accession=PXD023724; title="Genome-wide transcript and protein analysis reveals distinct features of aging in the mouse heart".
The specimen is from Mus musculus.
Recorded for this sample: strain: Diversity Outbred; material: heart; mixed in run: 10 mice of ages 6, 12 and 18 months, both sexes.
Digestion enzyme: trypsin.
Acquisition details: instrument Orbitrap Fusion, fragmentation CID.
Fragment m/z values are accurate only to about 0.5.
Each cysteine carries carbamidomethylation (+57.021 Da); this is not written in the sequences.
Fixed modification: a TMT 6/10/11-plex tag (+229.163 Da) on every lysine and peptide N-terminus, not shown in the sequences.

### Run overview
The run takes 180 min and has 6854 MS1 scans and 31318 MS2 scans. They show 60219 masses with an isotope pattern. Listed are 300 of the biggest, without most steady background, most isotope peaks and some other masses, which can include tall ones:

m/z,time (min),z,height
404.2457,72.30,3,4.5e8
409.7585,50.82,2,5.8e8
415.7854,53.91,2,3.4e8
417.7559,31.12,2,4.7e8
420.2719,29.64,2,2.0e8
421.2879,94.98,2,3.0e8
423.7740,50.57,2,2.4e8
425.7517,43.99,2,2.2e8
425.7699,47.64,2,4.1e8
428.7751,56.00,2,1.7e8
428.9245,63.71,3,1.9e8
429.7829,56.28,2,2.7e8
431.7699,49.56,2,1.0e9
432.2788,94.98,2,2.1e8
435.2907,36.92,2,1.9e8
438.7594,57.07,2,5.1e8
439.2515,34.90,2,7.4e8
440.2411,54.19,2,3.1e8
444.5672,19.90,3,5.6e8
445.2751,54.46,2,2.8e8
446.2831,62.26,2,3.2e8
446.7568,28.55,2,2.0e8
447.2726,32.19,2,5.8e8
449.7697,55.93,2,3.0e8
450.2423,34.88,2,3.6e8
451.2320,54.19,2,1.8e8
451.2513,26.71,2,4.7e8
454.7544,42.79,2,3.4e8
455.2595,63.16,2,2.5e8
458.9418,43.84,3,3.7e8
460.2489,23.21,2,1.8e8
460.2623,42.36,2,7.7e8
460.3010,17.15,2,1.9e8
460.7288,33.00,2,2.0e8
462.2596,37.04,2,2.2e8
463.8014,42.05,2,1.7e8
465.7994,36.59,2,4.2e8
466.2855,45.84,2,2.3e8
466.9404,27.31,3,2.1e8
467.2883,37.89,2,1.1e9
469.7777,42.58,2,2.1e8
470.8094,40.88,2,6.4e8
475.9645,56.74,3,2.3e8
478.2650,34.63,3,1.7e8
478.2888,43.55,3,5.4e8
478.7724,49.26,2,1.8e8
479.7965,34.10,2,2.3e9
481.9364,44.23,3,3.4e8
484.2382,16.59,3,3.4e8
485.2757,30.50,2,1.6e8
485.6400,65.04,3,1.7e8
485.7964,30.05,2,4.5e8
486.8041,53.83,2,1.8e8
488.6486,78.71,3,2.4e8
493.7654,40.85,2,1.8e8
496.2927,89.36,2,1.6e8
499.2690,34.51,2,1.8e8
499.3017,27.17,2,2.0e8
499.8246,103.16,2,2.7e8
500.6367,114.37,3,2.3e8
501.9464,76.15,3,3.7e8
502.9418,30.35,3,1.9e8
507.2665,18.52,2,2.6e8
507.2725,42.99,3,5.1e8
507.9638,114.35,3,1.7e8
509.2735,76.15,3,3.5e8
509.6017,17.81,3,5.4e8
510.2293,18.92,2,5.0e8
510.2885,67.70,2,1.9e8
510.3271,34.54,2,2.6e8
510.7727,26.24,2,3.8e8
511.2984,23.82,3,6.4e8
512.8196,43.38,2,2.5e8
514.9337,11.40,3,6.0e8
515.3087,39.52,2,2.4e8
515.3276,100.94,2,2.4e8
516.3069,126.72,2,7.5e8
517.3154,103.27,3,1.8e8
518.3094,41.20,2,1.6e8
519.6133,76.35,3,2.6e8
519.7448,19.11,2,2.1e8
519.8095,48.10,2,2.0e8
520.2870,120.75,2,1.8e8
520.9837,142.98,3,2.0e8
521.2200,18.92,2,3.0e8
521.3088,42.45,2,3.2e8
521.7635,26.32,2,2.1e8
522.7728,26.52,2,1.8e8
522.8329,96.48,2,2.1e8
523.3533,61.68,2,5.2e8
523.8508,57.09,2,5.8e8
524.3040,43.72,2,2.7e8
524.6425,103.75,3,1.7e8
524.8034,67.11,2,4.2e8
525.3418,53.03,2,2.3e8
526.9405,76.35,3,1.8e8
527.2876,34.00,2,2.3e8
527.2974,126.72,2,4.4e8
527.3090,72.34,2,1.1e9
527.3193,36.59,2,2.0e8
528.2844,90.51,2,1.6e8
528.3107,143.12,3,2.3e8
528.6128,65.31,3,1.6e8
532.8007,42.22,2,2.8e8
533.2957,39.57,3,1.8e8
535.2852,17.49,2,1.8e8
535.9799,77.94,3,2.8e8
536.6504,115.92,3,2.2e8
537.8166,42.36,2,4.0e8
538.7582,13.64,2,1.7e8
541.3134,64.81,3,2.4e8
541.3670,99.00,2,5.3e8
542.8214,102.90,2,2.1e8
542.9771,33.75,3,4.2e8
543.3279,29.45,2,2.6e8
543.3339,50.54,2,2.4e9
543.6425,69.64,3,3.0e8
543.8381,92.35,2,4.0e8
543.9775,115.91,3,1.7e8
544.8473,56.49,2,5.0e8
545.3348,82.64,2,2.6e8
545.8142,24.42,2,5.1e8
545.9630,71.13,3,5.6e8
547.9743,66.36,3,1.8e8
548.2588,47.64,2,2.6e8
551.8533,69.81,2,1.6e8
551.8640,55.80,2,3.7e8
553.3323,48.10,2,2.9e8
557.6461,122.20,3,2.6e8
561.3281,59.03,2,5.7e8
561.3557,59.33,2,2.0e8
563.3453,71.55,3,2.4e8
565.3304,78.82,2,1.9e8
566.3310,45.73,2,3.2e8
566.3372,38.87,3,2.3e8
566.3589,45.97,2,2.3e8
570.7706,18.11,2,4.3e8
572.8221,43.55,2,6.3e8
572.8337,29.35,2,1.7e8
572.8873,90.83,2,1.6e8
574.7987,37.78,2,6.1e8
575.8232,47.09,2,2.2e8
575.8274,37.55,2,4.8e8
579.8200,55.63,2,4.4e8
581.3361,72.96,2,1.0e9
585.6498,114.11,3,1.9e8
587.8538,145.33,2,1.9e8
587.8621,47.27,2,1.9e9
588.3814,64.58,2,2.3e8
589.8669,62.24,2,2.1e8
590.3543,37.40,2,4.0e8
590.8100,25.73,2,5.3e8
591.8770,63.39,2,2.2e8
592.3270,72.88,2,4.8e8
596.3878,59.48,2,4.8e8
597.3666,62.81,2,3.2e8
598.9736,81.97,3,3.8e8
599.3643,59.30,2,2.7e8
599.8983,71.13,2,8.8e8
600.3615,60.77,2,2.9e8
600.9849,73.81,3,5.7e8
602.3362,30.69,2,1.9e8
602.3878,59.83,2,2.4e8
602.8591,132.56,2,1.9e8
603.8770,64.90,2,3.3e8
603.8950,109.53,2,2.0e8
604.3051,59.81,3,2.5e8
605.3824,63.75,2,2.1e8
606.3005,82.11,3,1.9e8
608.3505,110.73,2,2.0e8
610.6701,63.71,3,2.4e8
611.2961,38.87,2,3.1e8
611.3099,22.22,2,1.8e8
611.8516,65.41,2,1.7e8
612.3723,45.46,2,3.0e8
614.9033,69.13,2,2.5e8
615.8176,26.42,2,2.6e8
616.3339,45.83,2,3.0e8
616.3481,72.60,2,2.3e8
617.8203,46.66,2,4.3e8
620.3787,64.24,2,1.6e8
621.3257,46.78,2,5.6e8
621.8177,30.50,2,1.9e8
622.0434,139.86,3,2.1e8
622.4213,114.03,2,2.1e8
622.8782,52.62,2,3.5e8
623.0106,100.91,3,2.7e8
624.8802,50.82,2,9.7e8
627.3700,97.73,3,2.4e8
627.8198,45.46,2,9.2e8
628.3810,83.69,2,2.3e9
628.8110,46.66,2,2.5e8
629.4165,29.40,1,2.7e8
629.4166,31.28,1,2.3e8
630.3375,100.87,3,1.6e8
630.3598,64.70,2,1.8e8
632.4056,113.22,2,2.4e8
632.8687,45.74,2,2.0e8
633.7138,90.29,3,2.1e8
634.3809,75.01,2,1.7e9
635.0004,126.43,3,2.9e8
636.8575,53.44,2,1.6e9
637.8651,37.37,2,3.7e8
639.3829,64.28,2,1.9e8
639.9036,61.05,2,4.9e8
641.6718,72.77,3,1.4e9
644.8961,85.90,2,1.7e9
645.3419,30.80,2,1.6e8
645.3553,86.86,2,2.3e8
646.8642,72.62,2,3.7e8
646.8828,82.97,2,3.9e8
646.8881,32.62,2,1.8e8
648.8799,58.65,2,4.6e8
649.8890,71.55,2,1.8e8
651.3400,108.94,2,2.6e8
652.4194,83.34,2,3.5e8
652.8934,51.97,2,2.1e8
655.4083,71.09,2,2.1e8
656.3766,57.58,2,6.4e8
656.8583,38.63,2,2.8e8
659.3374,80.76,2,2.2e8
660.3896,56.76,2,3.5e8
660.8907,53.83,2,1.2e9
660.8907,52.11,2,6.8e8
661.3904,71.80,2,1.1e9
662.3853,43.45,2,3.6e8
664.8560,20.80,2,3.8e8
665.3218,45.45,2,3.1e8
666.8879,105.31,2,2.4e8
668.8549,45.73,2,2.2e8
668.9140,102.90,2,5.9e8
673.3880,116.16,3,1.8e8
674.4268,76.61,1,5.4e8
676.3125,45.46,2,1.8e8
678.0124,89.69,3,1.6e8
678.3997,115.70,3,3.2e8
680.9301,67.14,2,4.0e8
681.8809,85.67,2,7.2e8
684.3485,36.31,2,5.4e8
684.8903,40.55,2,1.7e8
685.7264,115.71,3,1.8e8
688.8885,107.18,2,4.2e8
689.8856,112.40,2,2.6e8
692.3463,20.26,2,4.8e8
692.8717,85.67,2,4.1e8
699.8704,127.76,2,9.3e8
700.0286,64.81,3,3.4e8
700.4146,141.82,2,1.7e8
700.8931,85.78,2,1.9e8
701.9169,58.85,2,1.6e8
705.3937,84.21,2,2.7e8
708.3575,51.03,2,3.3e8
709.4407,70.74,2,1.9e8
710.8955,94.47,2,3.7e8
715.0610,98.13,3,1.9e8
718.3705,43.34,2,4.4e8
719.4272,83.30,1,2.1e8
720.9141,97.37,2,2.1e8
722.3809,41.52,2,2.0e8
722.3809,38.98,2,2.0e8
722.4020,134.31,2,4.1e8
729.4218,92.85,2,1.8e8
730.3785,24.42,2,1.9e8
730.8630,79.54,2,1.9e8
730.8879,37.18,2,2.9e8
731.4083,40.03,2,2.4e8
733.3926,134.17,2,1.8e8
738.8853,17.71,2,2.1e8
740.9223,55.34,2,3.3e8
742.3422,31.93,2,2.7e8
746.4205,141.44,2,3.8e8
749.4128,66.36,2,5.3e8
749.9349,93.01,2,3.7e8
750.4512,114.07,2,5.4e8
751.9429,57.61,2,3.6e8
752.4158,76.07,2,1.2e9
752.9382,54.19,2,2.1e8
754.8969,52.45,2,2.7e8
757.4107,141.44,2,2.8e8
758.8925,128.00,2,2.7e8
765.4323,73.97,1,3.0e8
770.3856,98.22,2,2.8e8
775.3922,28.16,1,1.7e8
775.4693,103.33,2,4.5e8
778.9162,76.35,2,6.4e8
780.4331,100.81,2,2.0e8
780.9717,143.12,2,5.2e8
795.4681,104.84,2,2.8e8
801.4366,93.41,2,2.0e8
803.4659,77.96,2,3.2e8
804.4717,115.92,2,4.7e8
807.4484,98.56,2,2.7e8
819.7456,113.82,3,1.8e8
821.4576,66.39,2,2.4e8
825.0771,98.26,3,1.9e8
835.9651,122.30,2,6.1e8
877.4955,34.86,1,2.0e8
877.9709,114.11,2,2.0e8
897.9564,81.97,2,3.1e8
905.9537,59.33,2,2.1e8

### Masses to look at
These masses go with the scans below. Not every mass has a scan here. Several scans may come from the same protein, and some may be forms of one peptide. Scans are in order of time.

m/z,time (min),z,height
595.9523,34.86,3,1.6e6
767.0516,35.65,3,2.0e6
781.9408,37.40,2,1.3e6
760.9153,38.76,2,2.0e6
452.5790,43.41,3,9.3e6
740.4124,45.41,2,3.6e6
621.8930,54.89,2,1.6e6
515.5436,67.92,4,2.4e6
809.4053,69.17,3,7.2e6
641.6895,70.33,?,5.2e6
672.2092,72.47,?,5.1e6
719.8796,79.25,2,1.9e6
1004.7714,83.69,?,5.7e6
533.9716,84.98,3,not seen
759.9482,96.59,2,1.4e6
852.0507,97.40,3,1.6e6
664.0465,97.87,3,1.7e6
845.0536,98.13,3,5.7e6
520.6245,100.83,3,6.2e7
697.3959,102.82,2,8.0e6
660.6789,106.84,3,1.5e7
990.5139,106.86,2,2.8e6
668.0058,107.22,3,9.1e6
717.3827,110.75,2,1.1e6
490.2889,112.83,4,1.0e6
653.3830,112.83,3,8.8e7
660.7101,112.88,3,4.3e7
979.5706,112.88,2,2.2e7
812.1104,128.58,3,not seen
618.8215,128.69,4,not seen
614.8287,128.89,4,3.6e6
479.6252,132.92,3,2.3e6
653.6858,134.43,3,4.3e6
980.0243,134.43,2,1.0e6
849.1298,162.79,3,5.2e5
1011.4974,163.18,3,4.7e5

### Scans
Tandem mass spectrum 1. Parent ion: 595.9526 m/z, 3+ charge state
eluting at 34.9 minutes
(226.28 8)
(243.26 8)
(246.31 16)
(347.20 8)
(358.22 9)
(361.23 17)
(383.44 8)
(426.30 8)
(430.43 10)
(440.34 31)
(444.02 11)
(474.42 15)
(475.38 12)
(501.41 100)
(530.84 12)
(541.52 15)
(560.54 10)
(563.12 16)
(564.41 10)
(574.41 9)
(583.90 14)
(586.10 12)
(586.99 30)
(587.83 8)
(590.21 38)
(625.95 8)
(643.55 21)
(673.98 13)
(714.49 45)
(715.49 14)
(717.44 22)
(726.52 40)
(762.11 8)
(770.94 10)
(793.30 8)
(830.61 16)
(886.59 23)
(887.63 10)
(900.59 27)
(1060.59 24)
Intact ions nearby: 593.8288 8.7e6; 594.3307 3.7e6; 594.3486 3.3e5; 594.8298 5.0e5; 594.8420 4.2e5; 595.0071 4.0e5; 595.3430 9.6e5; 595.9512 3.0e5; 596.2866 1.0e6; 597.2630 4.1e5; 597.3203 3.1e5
Ion assignments: 246.31 [y2], 383.44 [y3], 440.34 [y4], 714.49 [y6], 900.59 [y7], 1060.59 [y8], 530.84 [y8 2+], 643.55 [y10 2+], 430.43 [b2], 501.41 [b3], 726.52 [b5], 886.59 [b6], 444.02 [b6 2+], 673.98 [b9 2+], 770.94 [b11 2+], 762.11 [b11-H2O 2+], 590.21 [prec-H2O 3+], 715.49 [y6 iso1], 887.63 [b6 iso1]
Top hit: SIAPQCWNCGHAR (0.99)

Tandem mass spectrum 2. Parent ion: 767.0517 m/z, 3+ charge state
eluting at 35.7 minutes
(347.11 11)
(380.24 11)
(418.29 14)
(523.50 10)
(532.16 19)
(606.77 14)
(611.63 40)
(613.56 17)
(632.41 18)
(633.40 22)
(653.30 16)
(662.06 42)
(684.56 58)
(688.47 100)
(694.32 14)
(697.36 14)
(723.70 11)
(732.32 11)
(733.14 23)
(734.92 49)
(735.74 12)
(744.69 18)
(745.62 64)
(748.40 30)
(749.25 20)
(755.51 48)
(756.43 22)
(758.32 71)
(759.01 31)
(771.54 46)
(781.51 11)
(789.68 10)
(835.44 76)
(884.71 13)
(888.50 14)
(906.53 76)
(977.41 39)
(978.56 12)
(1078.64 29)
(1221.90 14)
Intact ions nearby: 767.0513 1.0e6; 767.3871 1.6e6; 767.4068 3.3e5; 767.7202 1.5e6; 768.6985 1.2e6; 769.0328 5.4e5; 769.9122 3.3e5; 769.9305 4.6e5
Ion assignments: 347.11 [y3], 418.29 [y4], 532.16 [y5], 633.40 [y6], 748.40 [y7], 835.44 [y8], 906.53 [y9], 977.41 [y10], 1078.64 [y11], 632.41 [y13 2+], 613.56 [b4], 684.56 [b5], 771.54 [b6], 1221.90 [b11], 611.63 [b11 2+], 662.06 [b12 2+], 697.36 [b13 2+], 733.14 [b14 2+], 884.71 [b17 2+], 888.50 [y9-H2O], 688.47 [b13-H2O 2+], 978.56 [y10 iso1]
Top hit: IQAAASPPANATAASDTNAGDR (0.99)

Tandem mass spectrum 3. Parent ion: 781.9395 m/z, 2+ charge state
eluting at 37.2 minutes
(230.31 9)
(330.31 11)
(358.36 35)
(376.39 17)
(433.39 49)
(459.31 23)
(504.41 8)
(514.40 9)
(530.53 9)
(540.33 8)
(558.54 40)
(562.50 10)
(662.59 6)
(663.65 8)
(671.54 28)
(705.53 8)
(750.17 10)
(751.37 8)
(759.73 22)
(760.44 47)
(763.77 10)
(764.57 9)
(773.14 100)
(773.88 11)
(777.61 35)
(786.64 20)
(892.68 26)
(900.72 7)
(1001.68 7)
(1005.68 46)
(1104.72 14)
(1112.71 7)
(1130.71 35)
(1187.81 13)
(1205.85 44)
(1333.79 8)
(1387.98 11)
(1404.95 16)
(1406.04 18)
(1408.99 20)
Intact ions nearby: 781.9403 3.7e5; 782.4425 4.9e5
Ion assignments: 376.39 [y1], 433.39 [y2], 562.50 [y3], 663.65 [y4], 777.61 [y5], 892.68 [y6], 1005.68 [y7], 1104.72 [y8], 1205.85 [y9], 358.36 [b1], 459.31 [b2], 558.54 [b3], 671.54 [b4], 786.64 [b5], 900.72 [b6], 1001.68 [b7], 1130.71 [b8], 540.33 [b3-H2O], 1112.71 [b8-H2O], 330.31 [a1], 530.53 [a3], 1187.81 [b9 or y9-H2O], 773.14 [prec-H2O 2+], 773.88 [prec-NH3 2+]
Top hit: QTVLDNTEGK (0.99)

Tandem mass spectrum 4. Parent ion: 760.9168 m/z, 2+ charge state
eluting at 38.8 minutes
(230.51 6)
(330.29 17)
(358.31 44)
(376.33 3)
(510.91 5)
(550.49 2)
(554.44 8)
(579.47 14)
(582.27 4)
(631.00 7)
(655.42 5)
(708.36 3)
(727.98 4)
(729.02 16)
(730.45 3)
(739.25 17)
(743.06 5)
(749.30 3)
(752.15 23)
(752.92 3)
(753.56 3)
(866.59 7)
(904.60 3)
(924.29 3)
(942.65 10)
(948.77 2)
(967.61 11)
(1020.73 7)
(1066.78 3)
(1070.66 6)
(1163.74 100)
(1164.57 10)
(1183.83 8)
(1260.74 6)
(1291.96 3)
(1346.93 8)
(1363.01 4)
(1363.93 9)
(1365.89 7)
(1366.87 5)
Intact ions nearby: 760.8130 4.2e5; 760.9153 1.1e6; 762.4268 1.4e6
Ion assignments: 579.47 [y5], 708.36 [y6], 866.59 [y8], 967.61 [y9], 1066.78 [y10], 1163.74 [y11], 358.31 [b1], 554.44 [b3], 655.42 [b4], 942.65 [b7], 1070.66 [b9], 1183.83 [b10], 1346.93 [b11], 330.29 [a1], 752.15 [prec-H2O 2+], 1164.57 [y11 iso1]
Top hit: QPVTGTEGALYR (0.99)

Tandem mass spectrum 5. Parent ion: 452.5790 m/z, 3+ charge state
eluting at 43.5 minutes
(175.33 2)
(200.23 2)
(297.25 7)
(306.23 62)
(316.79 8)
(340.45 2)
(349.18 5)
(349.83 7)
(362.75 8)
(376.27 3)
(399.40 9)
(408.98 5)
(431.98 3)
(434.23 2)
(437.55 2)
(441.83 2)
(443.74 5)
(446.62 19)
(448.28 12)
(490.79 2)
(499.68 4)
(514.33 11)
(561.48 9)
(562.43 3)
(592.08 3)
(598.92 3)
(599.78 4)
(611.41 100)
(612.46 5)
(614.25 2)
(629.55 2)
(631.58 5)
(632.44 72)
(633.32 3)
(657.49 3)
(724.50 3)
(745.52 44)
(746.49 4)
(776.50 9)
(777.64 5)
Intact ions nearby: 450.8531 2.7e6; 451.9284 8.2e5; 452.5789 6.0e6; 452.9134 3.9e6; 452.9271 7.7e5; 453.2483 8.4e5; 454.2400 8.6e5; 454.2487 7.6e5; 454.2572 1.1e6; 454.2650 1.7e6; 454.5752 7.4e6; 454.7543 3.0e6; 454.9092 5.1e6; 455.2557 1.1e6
Ion assignments: 175.33 [y1], 399.40 [y3], 200.23 [y3 2+], 514.33 [y4], 611.41 [y5], 306.23 [y5 2+], 724.50 [y6], 362.75 [y6 2+], 448.28 [b1], 561.48 [b2], 632.44 [b3], 745.52 [b4], 562.43 [b2 iso1], 612.46 [y5 iso1], 633.32 [b3 iso1], 746.49 [b4 iso1]
Top hit: W(diox)LAIPDHSR (0.90)

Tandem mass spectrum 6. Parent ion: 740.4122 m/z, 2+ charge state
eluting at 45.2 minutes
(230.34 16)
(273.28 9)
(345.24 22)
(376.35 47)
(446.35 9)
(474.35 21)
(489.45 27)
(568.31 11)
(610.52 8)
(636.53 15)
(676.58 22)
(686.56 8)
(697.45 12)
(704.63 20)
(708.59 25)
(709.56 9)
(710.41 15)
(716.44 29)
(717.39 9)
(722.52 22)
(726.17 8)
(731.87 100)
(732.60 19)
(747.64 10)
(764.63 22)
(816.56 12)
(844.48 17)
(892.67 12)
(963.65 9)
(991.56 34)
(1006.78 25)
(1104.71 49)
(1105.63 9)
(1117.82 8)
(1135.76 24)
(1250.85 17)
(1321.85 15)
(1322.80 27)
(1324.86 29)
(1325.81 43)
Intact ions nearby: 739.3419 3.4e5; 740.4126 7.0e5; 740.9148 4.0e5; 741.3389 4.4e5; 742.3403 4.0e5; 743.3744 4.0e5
Ion assignments: 376.35 [y1], 489.45 [y2], 636.53 [y3], 764.63 [y4], 892.67 [y5], 1006.78 [y6], 1135.76 [y7], 345.24 [b1], 474.35 [b2], 716.44 [b4], 844.48 [b5], 991.56 [b6], 1104.71 [b7], 747.64 [y4-NH3], 1117.82 [y7-H2O], 446.35 [a2], 731.87 [prec-H2O 2+], 717.39 [b4 iso1], 1105.63 [b7 iso1]
Top hit: DENQQFLK (0.99)

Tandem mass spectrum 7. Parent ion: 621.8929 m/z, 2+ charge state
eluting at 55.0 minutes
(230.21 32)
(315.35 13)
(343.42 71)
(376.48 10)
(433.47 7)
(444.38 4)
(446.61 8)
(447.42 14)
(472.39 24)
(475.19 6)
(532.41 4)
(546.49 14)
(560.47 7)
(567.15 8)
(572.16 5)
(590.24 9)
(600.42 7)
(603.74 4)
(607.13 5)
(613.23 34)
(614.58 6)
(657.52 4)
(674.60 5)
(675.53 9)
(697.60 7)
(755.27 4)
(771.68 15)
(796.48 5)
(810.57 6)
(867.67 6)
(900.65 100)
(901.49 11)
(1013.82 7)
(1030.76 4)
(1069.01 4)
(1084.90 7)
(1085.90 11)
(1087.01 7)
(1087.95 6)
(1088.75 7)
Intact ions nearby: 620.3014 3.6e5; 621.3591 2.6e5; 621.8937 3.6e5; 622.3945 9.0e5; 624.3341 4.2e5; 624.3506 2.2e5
Ion assignments: 376.48 [y1], 433.47 [y2], 532.41 [y3], 674.60 [y5], 771.68 [y6], 900.65 [y7], 343.42 [b1], 472.39 [b2], 810.57 [b6], 867.67 [b7], 657.52 [y5-NH3], 315.35 [a1], 444.38 [a2], 613.23 [prec-H2O 2+], 901.49 [y7 iso1]
Top hit: LEPAAVGK (0.98)

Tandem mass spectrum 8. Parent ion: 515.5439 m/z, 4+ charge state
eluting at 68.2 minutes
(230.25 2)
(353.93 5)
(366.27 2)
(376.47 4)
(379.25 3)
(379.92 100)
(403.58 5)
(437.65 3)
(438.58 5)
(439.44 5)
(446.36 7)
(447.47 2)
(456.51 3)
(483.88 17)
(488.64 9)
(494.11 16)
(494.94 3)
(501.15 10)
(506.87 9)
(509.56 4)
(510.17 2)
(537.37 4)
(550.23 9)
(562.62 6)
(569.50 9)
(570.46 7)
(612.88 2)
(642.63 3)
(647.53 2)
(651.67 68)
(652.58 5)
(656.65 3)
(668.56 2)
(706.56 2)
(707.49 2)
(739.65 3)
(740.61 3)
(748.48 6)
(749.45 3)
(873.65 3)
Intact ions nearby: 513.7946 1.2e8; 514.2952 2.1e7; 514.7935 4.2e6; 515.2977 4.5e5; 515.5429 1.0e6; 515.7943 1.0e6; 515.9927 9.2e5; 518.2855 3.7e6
Ion assignments: 376.47 [y1], 379.92 [y4 2+], 873.65 [y5], 494.11 [y6 2+], 562.62 [y7 2+], 612.88 [y8 2+], 656.65 [y9 2+], 456.51 [b2], 748.48 [b4], 651.67 [b9 2+], 740.61 [y4-H2O], 749.45 [b4 iso1]
Top hit: ILYESTHLDPERK (0.99)

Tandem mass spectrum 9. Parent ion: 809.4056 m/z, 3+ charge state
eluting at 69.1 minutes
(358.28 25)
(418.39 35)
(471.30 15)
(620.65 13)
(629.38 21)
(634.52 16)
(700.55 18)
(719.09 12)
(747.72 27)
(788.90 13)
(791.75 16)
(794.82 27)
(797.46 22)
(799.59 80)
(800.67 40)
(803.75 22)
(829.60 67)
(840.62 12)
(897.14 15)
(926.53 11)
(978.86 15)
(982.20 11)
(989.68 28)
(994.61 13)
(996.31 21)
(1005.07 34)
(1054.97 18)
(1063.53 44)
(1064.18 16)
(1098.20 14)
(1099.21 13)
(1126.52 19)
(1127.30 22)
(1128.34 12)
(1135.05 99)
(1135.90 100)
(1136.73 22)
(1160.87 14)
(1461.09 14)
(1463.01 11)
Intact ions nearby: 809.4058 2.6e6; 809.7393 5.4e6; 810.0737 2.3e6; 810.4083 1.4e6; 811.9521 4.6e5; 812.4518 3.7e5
Ion assignments: no ion series assigned
Top hit: no peptide assigned

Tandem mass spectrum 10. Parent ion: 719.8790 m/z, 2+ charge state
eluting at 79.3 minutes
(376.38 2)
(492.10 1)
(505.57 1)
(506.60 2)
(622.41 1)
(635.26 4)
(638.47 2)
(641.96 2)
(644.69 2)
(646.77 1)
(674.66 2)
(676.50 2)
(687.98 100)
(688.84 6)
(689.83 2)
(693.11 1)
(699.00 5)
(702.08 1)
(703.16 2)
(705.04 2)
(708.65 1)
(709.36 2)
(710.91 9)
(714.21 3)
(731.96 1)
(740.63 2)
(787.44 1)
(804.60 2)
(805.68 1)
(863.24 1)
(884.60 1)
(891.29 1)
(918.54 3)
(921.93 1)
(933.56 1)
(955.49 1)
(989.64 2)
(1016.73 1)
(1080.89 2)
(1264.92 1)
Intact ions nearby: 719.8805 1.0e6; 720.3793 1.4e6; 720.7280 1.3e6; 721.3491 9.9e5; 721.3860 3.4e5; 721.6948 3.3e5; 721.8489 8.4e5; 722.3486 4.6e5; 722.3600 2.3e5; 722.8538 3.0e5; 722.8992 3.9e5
Ion assignments: 1080.89 [y9], 635.26 [b3], 918.54 [b6], 989.64 [b7], 710.91 [prec-H2O 2+]
Top hit: EFEGLLAQM(ox)R (0.90)

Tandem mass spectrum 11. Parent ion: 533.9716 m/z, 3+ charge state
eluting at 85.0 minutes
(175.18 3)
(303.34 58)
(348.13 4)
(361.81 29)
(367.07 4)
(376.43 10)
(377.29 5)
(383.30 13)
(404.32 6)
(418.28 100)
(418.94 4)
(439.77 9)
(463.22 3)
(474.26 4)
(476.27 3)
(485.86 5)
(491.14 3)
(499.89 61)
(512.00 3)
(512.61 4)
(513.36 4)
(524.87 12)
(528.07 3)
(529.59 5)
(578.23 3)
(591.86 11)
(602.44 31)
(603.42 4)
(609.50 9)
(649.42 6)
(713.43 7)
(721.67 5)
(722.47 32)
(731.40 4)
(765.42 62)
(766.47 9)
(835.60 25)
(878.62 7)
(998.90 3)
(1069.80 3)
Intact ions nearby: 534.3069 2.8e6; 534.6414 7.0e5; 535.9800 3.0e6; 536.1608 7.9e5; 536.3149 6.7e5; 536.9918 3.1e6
Ion assignments: 175.18 [y1], 303.34 [y2], 418.28 [y3], 602.44 [y5], 765.42 [y6], 383.30 [y6 2+], 878.62 [y7], 439.77 [y7 2+], 609.50 [b3], 722.47 [b4], 361.81 [b4 2+], 835.60 [b5], 499.89 [b6 2+], 1069.80 [b7], 591.86 [b8 2+], 649.42 [b9 2+], 713.43 [b10 2+], 513.36 [y4-H2O], 603.42 [y5 iso1], 766.47 [y6 iso1]
Top hit: HLEIIYAIN(deam)QR (0.95)

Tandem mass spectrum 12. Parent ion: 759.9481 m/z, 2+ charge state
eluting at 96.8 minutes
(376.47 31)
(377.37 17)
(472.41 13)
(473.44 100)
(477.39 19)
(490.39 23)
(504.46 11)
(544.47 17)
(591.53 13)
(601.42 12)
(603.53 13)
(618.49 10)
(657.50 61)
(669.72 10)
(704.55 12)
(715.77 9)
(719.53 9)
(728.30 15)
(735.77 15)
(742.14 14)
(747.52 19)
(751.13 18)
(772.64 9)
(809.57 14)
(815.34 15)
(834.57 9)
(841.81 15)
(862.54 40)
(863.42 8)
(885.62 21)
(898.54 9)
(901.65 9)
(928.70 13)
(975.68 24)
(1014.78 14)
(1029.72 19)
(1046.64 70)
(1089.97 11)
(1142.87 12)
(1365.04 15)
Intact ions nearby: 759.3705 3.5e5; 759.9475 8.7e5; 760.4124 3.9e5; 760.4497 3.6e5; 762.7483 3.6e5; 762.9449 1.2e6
Ion assignments: 376.47 [y1], 473.44 [y2], 544.47 [y3], 657.50 [y4], 772.64 [y5], 901.65 [y6], 1029.72 [y7], 1142.87 [y8], 377.37 [b1], 490.39 [b2], 618.49 [b3], 747.52 [b4], 862.54 [b5], 975.68 [b6], 1046.64 [b7], 472.41 [b2-H2O], 601.42 [b3-NH3], 719.53 [a4], 834.57 [a5], 751.13 [prec-H2O 2+], 863.42 [b5 iso1]
Top hit: FLQEN(deam)LAPK (0.99)

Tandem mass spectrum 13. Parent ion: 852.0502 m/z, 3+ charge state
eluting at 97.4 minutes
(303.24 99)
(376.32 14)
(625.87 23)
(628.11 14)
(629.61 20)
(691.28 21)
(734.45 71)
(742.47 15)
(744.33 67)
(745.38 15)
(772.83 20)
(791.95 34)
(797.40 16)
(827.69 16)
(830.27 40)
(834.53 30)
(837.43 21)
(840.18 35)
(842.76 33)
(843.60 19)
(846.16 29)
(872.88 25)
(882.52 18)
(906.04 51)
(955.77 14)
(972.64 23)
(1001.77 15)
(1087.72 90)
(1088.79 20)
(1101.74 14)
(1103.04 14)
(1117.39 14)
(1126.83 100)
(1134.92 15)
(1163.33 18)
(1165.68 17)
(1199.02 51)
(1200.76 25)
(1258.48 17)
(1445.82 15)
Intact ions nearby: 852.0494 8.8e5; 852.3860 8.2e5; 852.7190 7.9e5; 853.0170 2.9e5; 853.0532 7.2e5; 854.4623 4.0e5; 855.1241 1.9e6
Ion assignments: no ion series assigned
Top hit: no reliable match

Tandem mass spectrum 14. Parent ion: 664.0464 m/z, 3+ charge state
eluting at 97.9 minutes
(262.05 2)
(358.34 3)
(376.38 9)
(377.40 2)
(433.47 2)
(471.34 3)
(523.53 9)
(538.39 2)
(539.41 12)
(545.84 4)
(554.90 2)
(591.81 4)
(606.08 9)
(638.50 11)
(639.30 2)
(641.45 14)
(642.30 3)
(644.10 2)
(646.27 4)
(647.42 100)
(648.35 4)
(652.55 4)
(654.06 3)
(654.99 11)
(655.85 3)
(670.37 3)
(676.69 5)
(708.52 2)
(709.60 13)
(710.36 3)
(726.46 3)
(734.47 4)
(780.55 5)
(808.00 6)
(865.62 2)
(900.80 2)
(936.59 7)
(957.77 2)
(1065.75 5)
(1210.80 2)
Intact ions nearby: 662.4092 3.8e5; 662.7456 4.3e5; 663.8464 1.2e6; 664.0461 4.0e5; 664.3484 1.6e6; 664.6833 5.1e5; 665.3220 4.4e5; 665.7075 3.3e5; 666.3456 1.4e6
Ion assignments: 376.38 [y1], 539.41 [y2], 638.50 [y3], 709.60 [y4], 865.62 [y6], 433.47 [y6 2+], 936.59 [y7], 545.84 [y9 2+], 957.77 [b7], 641.45 [b11 2+], 726.46 [b13 2+], 808.00 [b14 2+], 358.34 [y1-H2O], 523.53 [b3-H2O], 377.40 [y1 iso1], 639.30 [y3 iso1]
Top hit: VLVETEGPAGVAVM(diox)K (0.90)

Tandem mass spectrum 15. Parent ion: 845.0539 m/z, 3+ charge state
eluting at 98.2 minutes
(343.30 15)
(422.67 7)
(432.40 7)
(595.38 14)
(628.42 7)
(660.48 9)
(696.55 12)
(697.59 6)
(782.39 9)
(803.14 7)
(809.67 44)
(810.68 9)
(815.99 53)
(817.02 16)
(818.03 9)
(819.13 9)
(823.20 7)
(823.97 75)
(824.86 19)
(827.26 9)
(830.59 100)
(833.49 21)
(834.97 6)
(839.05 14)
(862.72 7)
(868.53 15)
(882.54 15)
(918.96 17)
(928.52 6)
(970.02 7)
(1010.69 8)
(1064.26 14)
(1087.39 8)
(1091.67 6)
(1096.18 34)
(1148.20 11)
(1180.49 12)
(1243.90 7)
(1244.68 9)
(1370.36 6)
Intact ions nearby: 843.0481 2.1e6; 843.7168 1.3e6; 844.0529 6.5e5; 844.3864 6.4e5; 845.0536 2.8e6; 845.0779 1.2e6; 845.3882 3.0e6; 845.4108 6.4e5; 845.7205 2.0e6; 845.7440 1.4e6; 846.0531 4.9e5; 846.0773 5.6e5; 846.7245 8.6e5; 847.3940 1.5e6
Ion assignments: 432.40 [y3], 595.38 [y4], 696.55 [y5], 882.54 [y6], 1010.69 [y7], 1087.39 [b7], 918.96 [b13 2+], 660.48 [b9-H2O 2+], 839.05 [prec-H2O 3+], 697.59 [y5 iso1]
Top hit: WVNDVEDSYGQQWTYEQR via the M+1 peak (0.25); else WVN(deam)DVEDSYGQQWTYEQR (0.20); else WVNDVEDSYGQ(deam)QWTYEQR (0.20); else WVNDVEDSYGQQ(deam)WTYEQR (0.05)

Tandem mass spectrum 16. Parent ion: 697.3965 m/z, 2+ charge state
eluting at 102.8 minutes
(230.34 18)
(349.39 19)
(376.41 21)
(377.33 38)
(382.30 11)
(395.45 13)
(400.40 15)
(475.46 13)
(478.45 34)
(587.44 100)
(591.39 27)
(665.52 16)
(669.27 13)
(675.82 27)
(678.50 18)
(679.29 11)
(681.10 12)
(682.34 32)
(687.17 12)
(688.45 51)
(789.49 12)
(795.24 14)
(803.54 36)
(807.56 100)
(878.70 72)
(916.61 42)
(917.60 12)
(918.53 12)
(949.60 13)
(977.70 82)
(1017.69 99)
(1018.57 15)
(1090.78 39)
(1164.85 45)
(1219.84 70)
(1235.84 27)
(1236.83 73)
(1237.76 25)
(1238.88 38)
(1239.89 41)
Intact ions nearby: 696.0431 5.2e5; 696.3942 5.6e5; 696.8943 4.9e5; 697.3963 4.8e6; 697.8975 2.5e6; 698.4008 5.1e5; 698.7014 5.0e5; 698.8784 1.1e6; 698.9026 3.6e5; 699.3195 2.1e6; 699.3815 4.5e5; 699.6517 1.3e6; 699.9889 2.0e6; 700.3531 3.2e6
Ion assignments: 587.44 [y5], 803.54 [y7], 916.61 [y8], 1017.69 [y9], 377.33 [b1], 478.45 [b2], 591.39 [b3], 678.50 [b4], 807.56 [b5], 878.70 [b6], 977.70 [b7], 1090.78 [b8], 1219.84 [b9], 400.40 [y3-NH3], 789.49 [b5-H2O], 349.39 [a1], 688.45 [prec-H2O 2+], 917.60 [y8 iso1], 1018.57 [y9 iso1]
Top hit: FTISEAVLER (0.99)

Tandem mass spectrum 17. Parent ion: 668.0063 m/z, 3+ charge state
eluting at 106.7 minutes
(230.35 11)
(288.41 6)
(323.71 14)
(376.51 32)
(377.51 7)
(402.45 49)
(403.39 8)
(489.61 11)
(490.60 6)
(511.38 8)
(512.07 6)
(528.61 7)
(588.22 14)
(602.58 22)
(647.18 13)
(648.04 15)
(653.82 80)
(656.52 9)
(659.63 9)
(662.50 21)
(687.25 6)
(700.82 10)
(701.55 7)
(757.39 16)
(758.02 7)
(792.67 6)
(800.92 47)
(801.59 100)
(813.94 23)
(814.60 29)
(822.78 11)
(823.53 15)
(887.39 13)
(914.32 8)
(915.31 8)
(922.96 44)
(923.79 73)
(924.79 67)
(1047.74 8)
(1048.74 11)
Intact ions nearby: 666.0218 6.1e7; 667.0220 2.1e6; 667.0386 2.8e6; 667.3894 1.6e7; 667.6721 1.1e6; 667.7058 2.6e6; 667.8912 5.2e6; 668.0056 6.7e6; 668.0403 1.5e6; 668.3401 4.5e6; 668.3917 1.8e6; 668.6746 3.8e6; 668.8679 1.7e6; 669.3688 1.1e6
Ion assignments: 376.51 [y1], 792.67 [y4], 813.94 [b11 2+], 377.51 [y1 iso1]
Top hit: SNM(ox)EDSDWFLRK (0.30)

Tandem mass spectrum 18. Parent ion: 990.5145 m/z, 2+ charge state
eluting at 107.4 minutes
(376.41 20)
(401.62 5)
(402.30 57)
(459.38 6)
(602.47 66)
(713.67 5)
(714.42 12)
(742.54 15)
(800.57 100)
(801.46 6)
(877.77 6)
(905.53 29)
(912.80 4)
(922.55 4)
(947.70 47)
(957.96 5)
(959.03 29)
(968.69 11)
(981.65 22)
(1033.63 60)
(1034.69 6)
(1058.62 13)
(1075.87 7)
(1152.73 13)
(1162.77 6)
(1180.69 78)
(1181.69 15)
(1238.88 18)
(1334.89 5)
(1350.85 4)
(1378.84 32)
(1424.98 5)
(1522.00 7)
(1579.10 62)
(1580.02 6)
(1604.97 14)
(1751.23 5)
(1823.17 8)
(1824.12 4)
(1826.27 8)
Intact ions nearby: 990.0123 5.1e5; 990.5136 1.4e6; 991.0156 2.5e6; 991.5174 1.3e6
Ion assignments: 376.41 [y1], 602.47 [y3], 800.57 [y5], 947.70 [y6], 1075.87 [y7], 1238.88 [y8], 1424.98 [y9], 1522.00 [y10], 1579.10 [y11], 402.30 [b2], 459.38 [b3], 742.54 [b5], 905.53 [b6], 1033.63 [b7], 1180.69 [b8], 1378.84 [b10], 1604.97 [b12], 1058.62 [y7-NH3], 1162.77 [b8-H2O], 714.42 [a5], 877.77 [a6], 1152.73 [a8], 1350.85 [a10], 981.65 [prec-H2O 2+], 801.46 [y5 iso1], 1034.69 [b7 iso1], 1181.69 [b8 iso1], 1580.02 [y11 iso1]
Top hit: GDGPWYQFPTPEK (0.99)

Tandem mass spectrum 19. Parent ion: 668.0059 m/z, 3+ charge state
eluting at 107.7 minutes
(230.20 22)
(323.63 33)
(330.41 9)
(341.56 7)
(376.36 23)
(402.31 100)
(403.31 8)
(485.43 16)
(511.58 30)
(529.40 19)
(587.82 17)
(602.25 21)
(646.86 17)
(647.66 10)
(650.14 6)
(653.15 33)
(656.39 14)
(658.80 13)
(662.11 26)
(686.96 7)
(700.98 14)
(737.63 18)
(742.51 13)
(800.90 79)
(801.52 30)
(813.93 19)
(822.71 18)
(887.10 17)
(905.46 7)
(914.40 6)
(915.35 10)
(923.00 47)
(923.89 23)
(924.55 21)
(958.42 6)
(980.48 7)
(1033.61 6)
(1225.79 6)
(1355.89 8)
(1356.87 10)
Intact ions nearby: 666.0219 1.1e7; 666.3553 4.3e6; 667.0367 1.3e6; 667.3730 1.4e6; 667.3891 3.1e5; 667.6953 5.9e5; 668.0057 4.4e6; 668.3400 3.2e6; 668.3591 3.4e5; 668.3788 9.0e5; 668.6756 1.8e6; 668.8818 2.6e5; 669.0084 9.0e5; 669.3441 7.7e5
Compared with scan 18, the neutral mass is about 21.98 Da heavier. Shared peaks include scan 18's b2, b5, b6, b7 and y1. Moved by the same mass: that scan's y5 to 822.71.
Ion assignments: 376.36 [y1], 822.71 [y5], 485.43 [y6 2+], 800.90 [y11 2+], 402.31 [b2], 230.20 [b3 2+], 742.51 [b5], 905.46 [b6], 1033.61 [b7], 813.93 [b12 2+], 662.11 [prec-H2O 3+], 403.31 [b2 iso1]
Top hit: GDGPWYQFPTPEK with a sodium ion in place of a proton (+21.982 Da); the site is not settled (0.90)

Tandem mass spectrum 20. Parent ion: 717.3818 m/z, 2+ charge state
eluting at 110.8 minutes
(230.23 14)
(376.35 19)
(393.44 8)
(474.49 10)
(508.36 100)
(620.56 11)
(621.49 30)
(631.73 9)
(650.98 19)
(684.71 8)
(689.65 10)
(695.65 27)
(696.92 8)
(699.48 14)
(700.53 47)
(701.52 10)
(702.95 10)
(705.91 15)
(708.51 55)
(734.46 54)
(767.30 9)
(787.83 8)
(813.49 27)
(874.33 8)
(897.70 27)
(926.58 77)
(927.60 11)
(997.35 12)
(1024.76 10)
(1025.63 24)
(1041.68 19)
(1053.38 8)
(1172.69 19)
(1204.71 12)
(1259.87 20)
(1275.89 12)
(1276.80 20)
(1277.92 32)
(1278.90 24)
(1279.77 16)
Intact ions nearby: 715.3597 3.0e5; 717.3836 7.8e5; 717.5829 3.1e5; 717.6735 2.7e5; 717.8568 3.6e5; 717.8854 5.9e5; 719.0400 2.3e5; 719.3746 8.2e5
Ion assignments: 700.53 [y5], 813.49 [y6], 926.58 [y7], 1041.68 [y8], 393.44 [b1], 508.36 [b2], 621.49 [b3], 734.46 [b4], 897.70 [b5], 1025.63 [b6], 1172.69 [b7], 1259.87 [b8], 708.51 [prec-H2O 2+], 701.52 [y5 iso1], 927.60 [y7 iso1]
Top hit: YDLIYQFSR (0.99)

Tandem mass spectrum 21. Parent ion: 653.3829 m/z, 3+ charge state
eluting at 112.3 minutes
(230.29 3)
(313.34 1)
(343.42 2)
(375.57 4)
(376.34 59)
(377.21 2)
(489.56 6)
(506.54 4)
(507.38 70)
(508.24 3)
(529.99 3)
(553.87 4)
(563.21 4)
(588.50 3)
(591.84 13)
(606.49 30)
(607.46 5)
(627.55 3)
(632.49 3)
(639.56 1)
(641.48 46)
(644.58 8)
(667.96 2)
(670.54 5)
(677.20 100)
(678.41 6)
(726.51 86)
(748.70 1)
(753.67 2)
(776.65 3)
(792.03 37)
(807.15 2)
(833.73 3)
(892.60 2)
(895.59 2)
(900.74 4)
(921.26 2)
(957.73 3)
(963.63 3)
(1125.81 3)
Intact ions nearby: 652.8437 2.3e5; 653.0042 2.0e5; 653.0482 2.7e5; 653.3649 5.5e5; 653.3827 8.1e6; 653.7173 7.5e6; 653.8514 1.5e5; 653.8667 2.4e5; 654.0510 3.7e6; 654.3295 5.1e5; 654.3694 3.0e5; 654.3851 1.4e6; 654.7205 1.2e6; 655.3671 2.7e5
Compared with scan 14, the neutral mass is about 31.99 Da lighter. The peaks in common include that scan's b7, b11 2+, b13 2+ and y1. Moved by the same mass, divided by the ion's charge: scan 14's b14 2+ to 792.03, y2 to 507.38, y3 to 606.49, y6 to 833.73, y9 2+ to 529.99.
Ion assignments: 376.34 [y1], 507.38 [y2], 606.49 [y3], 776.65 [y5], 833.73 [y6], 529.99 [y9 2+], 670.54 [b4], 900.74 [b6], 957.73 [b7], 1125.81 [b9], 591.84 [b10 2+], 641.48 [b11 2+], 677.20 [b12 2+], 726.51 [b13 2+], 792.03 [b14 2+], 489.56 [y2-H2O], 588.50 [y3-H2O], 753.67 [b5-H2O], 632.49 [b11-H2O 2+], 377.21 [y1 iso1], 508.24 [y2 iso1], 607.46 [y3 iso1]
Top hit: VLVETEGPAGVAVMK (0.99)

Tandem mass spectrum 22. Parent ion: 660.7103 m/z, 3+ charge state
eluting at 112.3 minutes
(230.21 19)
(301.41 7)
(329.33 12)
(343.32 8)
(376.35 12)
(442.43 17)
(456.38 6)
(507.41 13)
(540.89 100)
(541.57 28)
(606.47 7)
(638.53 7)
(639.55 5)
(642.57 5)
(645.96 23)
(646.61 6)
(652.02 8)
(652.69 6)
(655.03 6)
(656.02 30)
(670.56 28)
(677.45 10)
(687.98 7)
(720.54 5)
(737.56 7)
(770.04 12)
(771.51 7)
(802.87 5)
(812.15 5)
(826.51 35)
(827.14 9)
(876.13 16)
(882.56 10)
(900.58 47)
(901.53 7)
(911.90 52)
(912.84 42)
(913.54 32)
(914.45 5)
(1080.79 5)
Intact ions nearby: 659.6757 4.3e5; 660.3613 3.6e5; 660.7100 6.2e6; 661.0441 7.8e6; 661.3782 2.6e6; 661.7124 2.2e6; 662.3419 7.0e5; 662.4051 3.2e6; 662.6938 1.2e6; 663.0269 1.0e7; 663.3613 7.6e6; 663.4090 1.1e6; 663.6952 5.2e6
Ion assignments: no ion series assigned
Top hit: none found

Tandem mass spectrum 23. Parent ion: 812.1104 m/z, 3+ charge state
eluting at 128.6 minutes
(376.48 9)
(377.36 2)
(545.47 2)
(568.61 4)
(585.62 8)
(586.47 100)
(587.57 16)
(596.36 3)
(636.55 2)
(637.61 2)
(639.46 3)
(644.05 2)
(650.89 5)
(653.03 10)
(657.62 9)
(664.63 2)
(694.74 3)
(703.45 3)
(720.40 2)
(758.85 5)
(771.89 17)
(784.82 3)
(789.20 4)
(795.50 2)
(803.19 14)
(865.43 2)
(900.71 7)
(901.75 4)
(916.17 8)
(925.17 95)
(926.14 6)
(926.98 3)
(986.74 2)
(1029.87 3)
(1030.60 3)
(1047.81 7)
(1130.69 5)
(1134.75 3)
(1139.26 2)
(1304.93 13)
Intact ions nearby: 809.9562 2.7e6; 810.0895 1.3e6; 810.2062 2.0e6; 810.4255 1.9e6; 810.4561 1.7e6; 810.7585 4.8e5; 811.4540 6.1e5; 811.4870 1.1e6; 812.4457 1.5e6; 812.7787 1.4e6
Ion assignments: 376.48 [y1], 586.47 [y3], 657.62 [y4], 771.89 [y5], 900.71 [y6], 1130.69 [y8], 1047.81 [b8], 1134.75 [b9], 1304.93 [b11], 653.03 [b11 2+], 925.17 [b16 2+], 644.05 [b11-H2O 2+], 377.36 [y1 iso1], 587.57 [y3 iso1], 901.75 [y6 iso1]
Top hit: IFNSGADLSGITEENAPLK (0.99)

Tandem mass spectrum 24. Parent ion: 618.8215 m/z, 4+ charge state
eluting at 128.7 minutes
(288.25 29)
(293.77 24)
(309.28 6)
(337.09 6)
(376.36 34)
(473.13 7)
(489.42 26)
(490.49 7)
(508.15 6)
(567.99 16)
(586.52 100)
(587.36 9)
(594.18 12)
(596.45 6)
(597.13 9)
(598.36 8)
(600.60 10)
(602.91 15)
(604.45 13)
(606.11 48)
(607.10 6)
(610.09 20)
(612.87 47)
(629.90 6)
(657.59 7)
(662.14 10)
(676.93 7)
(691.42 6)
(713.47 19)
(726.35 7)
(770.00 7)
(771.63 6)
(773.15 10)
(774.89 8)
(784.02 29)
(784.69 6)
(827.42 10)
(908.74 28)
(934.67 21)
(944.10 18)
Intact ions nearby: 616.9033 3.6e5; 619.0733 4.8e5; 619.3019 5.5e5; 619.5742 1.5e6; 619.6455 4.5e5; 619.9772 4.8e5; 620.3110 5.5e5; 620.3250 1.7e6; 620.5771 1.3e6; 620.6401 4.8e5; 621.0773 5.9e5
Compared with scan 23, the neutral mass is about 37.95 Da heavier. The peaks in common include scan 23's y1, y3, y4 and y5. Moved by the same mass, divided by the ion's charge: scan 23's b16 2+ to 944.10.
Ion assignments: 376.36 [y1], 489.42 [y2], 586.52 [y3], 293.77 [y3 2+], 657.59 [y4], 771.63 [y5], 713.47 [y11 2+], 770.00 [y12 2+], 827.42 [y13 2+], 604.45 [b3], 691.42 [b4], 934.67 [b7], 567.99 [b9 2+], 596.45 [b10 2+], 908.74 [b15 2+], 944.10 [b16 2+], 587.36 [y3 iso1]
Top hit: IFNSGADLSGITEENAPLK with a calcium ion in place of two protons (+37.947 Da) (unlocalised) (0.90)

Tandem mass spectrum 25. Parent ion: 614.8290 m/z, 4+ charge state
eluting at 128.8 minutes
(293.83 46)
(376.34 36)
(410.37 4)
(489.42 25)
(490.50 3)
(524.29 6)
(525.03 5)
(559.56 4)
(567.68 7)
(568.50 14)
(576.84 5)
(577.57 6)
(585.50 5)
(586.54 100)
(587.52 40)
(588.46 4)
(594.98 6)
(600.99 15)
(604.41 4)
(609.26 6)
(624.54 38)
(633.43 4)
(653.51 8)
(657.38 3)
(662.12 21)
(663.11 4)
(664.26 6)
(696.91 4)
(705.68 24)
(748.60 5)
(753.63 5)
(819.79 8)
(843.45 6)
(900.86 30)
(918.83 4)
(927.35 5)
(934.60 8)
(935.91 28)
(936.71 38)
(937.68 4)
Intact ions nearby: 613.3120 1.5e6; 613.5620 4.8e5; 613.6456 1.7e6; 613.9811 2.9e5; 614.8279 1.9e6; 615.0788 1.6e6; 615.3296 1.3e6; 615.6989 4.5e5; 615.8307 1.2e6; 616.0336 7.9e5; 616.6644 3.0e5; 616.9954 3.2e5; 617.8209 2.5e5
Relative to scan 23, the neutral mass is about 21.98 Da heavier. The peaks in common include that scan's y1 and y3. Moved by the same mass, divided by the ion's charge: scan 23's b16 2+ to 935.91.
Ion assignments: 376.34 [y1], 489.42 [y2], 586.54 [y3], 293.83 [y3 2+], 633.43 [y9 2+], 662.12 [y10 2+], 705.68 [y11 2+], 604.41 [b3], 748.60 [b5], 934.60 [b7], 900.86 [b15 2+], 935.91 [b16 2+], 587.52 [y3 iso1]
Top hit: IFNSGADLSGITEENAPLK and a sodium ion in place of a proton (+21.982 Da), position not fixed by the fragments (0.90)

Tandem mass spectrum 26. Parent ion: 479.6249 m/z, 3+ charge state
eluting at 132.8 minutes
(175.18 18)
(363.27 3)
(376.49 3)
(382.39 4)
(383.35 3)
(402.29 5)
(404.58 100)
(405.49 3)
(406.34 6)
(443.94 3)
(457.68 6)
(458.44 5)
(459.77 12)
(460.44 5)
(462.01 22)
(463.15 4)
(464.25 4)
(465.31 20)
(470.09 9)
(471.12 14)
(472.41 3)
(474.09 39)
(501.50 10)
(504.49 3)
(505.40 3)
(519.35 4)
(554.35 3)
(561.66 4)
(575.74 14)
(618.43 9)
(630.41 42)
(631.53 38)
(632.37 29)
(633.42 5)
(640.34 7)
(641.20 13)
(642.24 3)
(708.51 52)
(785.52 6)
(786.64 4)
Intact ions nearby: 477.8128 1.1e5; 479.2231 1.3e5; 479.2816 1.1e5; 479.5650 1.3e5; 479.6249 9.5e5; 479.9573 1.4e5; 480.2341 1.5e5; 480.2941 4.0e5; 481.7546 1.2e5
Ion assignments: no ion series assigned
Top hit: no confident match

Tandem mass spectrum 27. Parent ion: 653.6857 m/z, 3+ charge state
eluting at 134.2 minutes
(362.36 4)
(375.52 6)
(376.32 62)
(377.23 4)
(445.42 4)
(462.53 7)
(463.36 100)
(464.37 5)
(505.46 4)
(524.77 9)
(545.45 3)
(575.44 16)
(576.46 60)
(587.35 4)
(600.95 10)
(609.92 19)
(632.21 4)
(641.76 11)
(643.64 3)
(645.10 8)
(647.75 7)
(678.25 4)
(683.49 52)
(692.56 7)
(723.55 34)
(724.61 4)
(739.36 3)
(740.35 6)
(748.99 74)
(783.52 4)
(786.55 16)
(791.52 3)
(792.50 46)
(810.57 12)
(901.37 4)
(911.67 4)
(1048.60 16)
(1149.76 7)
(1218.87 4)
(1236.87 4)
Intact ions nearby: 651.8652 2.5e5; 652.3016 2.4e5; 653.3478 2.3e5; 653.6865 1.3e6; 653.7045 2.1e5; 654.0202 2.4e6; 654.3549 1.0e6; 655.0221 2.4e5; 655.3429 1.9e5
Ion assignments: 376.32 [y1], 463.36 [y2], 576.46 [y3], 723.55 [y4], 362.36 [y4 2+], 810.57 [y5], 911.67 [y6], 587.35 [y8 2+], 545.45 [b3], 786.55 [b5], 901.37 [b6], 1048.60 [b7], 524.77 [b7 2+], 1149.76 [b8], 575.44 [b8 2+], 692.56 [b10 2+], 748.99 [b11 2+], 792.50 [b12 2+], 445.42 [y2-H2O], 609.92 [b9-H2O 2+], 683.49 [b10-H2O 2+], 783.52 [b12-H2O 2+], 377.23 [y1 iso1], 464.37 [y2 iso1], 724.61 [y4 iso1]
Top hit: EADIQN(deam)FTSFISK (0.98)

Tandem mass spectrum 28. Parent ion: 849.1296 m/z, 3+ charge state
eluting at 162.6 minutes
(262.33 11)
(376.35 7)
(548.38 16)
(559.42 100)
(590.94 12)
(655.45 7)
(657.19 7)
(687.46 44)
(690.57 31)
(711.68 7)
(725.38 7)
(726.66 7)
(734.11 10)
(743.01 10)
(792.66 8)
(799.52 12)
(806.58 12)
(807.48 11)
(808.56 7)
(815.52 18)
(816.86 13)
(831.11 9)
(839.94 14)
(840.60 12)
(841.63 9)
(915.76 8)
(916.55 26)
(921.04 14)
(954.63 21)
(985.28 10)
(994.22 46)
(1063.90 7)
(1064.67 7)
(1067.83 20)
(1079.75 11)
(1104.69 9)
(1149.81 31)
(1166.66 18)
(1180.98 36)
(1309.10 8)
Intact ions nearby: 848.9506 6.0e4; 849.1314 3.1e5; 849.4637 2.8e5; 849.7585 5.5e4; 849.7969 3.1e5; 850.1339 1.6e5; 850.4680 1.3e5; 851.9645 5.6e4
Ion assignments: 262.33 [y2], 559.42 [y5], 687.46 [y6], 815.52 [y7], 916.55 [y8], 1079.75 [y9], 1166.66 [y10], 954.63 [b8], 1067.83 [b9], 1180.98 [b10], 690.57 [b12 2+], 734.11 [b13 2+], 994.22 [b17 2+], 806.58 [b14-H2O 2+], 985.28 [b17-H2O 2+]
Top hit: ALAGIDALLIQASYTQQPAESR (0.99)

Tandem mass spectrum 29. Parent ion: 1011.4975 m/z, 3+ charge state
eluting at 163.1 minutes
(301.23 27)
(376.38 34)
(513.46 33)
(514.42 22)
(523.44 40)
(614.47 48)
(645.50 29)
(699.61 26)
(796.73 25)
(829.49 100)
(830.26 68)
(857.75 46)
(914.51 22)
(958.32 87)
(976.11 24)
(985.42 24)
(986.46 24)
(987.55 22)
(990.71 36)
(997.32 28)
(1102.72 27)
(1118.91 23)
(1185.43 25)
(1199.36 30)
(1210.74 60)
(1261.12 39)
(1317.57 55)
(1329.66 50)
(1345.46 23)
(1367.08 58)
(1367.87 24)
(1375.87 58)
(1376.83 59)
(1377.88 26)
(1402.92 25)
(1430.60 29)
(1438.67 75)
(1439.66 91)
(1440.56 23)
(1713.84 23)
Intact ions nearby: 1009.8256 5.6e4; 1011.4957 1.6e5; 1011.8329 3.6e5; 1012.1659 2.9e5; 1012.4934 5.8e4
Ion assignments: 376.38 [y1], 523.44 [y2], 1375.87 [y9], 1713.84 [y13], 857.75 [y13 2+], 1102.72 [y17 2+], 1317.57 [y21 2+], 1367.08 [y22 2+], 301.23 [b1], 513.46 [b3], 614.47 [b4], 1376.83 [b11], 1118.91 [b19 2+], 1199.36 [b20 2+], 829.49 [b14 2+ or b6], 1377.88 [b11 iso1]
Top hit: AVLTSQETLFGGSDCTGNFCLFK plus a sodium ion in place of a proton (+21.982 Da), site not determined (0.90)

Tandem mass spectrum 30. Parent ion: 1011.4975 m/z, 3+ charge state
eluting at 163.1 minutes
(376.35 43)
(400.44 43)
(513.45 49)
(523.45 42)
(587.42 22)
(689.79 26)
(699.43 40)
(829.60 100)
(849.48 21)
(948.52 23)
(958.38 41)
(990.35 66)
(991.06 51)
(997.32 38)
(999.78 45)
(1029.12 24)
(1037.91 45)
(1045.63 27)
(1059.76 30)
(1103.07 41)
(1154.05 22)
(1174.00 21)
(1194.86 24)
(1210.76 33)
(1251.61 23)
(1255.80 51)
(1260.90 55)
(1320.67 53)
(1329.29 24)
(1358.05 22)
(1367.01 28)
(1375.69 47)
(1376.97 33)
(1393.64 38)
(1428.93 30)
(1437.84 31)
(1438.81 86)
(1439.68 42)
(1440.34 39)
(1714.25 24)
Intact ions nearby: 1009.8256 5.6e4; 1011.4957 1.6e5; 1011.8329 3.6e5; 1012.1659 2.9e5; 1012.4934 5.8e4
The same precursor as scan 29 and at about the same time. Shared peaks include that scan's b3, b11, y1, y2, y9 and y22 2+.
Ion assignments: 376.35 [y1], 523.45 [y2], 1375.69 [y9], 1037.91 [y16 2+], 1260.90 [y20 2+], 1367.01 [y22 2+], 400.44 [b2], 513.45 [b3], 1059.76 [b8], 1376.97 [b11], 1045.63 [b18 2+], 1255.80 [b21 2+], 1329.29 [b22 2+], 1029.12 [y16-H2O 2+], 1251.61 [y20-H2O 2+], 829.60 [b6 or b14 2+], 1358.05 [y22-H2O 2+ or y22-NH3 2+]
Top hit: AVLTSQETLFGGSDCTGNFCLFK + a sodium ion in place of a proton (+21.982 Da) (site open) (0.90)

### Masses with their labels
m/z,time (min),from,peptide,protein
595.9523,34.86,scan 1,SIAPQCWNCGHAR,Hscb
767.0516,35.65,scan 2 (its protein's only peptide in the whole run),IQAAASPPANATAASDTNAGDR,Gsk3b (rests on one peptide)
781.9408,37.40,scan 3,QTVLDNTEGK,Tf
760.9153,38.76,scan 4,QPVTGTEGALYR,Lmcd1
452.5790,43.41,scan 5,W(diox)LAIPDHSR,Eci1
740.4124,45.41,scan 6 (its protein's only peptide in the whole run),DENQQFLK,Gbp9 (or a close relative) (rests on one peptide)
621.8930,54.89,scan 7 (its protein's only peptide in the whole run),LEPAAVGK,Rpusd2 (rests on one peptide)
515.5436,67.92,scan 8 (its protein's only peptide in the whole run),ILYESTHLDPERK,Cox20 (rests on one peptide)
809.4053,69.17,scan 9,unknown,-
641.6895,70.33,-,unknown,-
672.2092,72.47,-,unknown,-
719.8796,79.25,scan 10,EFEGLLAQM(ox)R,Limch1
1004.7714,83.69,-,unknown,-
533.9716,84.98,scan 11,HLEIIYAIN(deam)QR,Pygb
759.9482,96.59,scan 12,FLQEN(deam)LAPK,Ivd
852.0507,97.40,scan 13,unknown,-
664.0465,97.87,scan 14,VLVETEGPAGVAVM(diox)K,Eci1
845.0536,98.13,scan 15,WVNDVEDSYGQQWTYEQR via the M+1 peak (only a guess),"Atp1a1, if the peptide is right"
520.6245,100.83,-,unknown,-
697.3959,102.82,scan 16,FTISEAVLER,Limch1
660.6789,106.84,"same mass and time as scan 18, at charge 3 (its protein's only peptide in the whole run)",GDGPWYQFPTPEK,Ndufb5 (rests on one peptide)
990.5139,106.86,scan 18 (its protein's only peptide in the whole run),GDGPWYQFPTPEK,Ndufb5 (rests on one peptide)
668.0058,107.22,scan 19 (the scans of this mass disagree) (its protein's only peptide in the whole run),GDGPWYQFPTPEK with a sodium ion in place of a proton (+21.982 Da); the site is not settled,Ndufb5 (rests on one peptide)
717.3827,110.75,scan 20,YDLIYQFSR,C6
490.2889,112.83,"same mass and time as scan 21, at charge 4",VLVETEGPAGVAVMK,Eci1
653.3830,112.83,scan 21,VLVETEGPAGVAVMK,Eci1
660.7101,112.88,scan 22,unknown,-
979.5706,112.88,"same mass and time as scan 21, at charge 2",VLVETEGPAGVAVMK,Eci1
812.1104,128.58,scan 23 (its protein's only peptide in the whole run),IFNSGADLSGITEENAPLK,Serpina1e (rests on one peptide)
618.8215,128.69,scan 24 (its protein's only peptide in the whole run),"IFNSGADLSGITEENAPLK, carrying a calcium ion in place of two protons (+37.947 Da) at an undetermined site",Serpina1e (rests on one peptide)
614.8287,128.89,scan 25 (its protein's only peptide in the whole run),IFNSGADLSGITEENAPLK + a sodium ion in place of a proton (+21.982 Da) (site open),Serpina1e (rests on one peptide)
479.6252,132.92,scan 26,unknown,-
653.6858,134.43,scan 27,EADIQN(deam)FTSFISK,Eci1
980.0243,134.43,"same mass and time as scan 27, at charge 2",EADIQN(deam)FTSFISK,Eci1
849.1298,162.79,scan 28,ALAGIDALLIQASYTQQPAESR,Hspg2
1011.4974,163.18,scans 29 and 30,"AVLTSQETLFGGSDCTGNFCLFK, carrying a sodium ion in place of a proton (+21.982 Da) at an undetermined site",Tf

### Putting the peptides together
- Scans 3, 29 and 30: 2 peptides of Serotransferrin (Tf, Q921I1). These scans cover residues 556-565 and 619-641 of its 697 residues.
- Scans 5, 14, 21 and 27: 3 peptides of Enoyl-CoA delta isomerase 1, mitochondrial (Eci1, P42125). These scans cover residues 34-48, 230-238 and 258-270 of its 289 residues.
- Scans 10 and 16: 2 peptides of LIM and calponin homology domains-containing protein 1 (Limch1, Q3UH68). These scans cover residues 152-161 and 450-459 of its 1057 residues.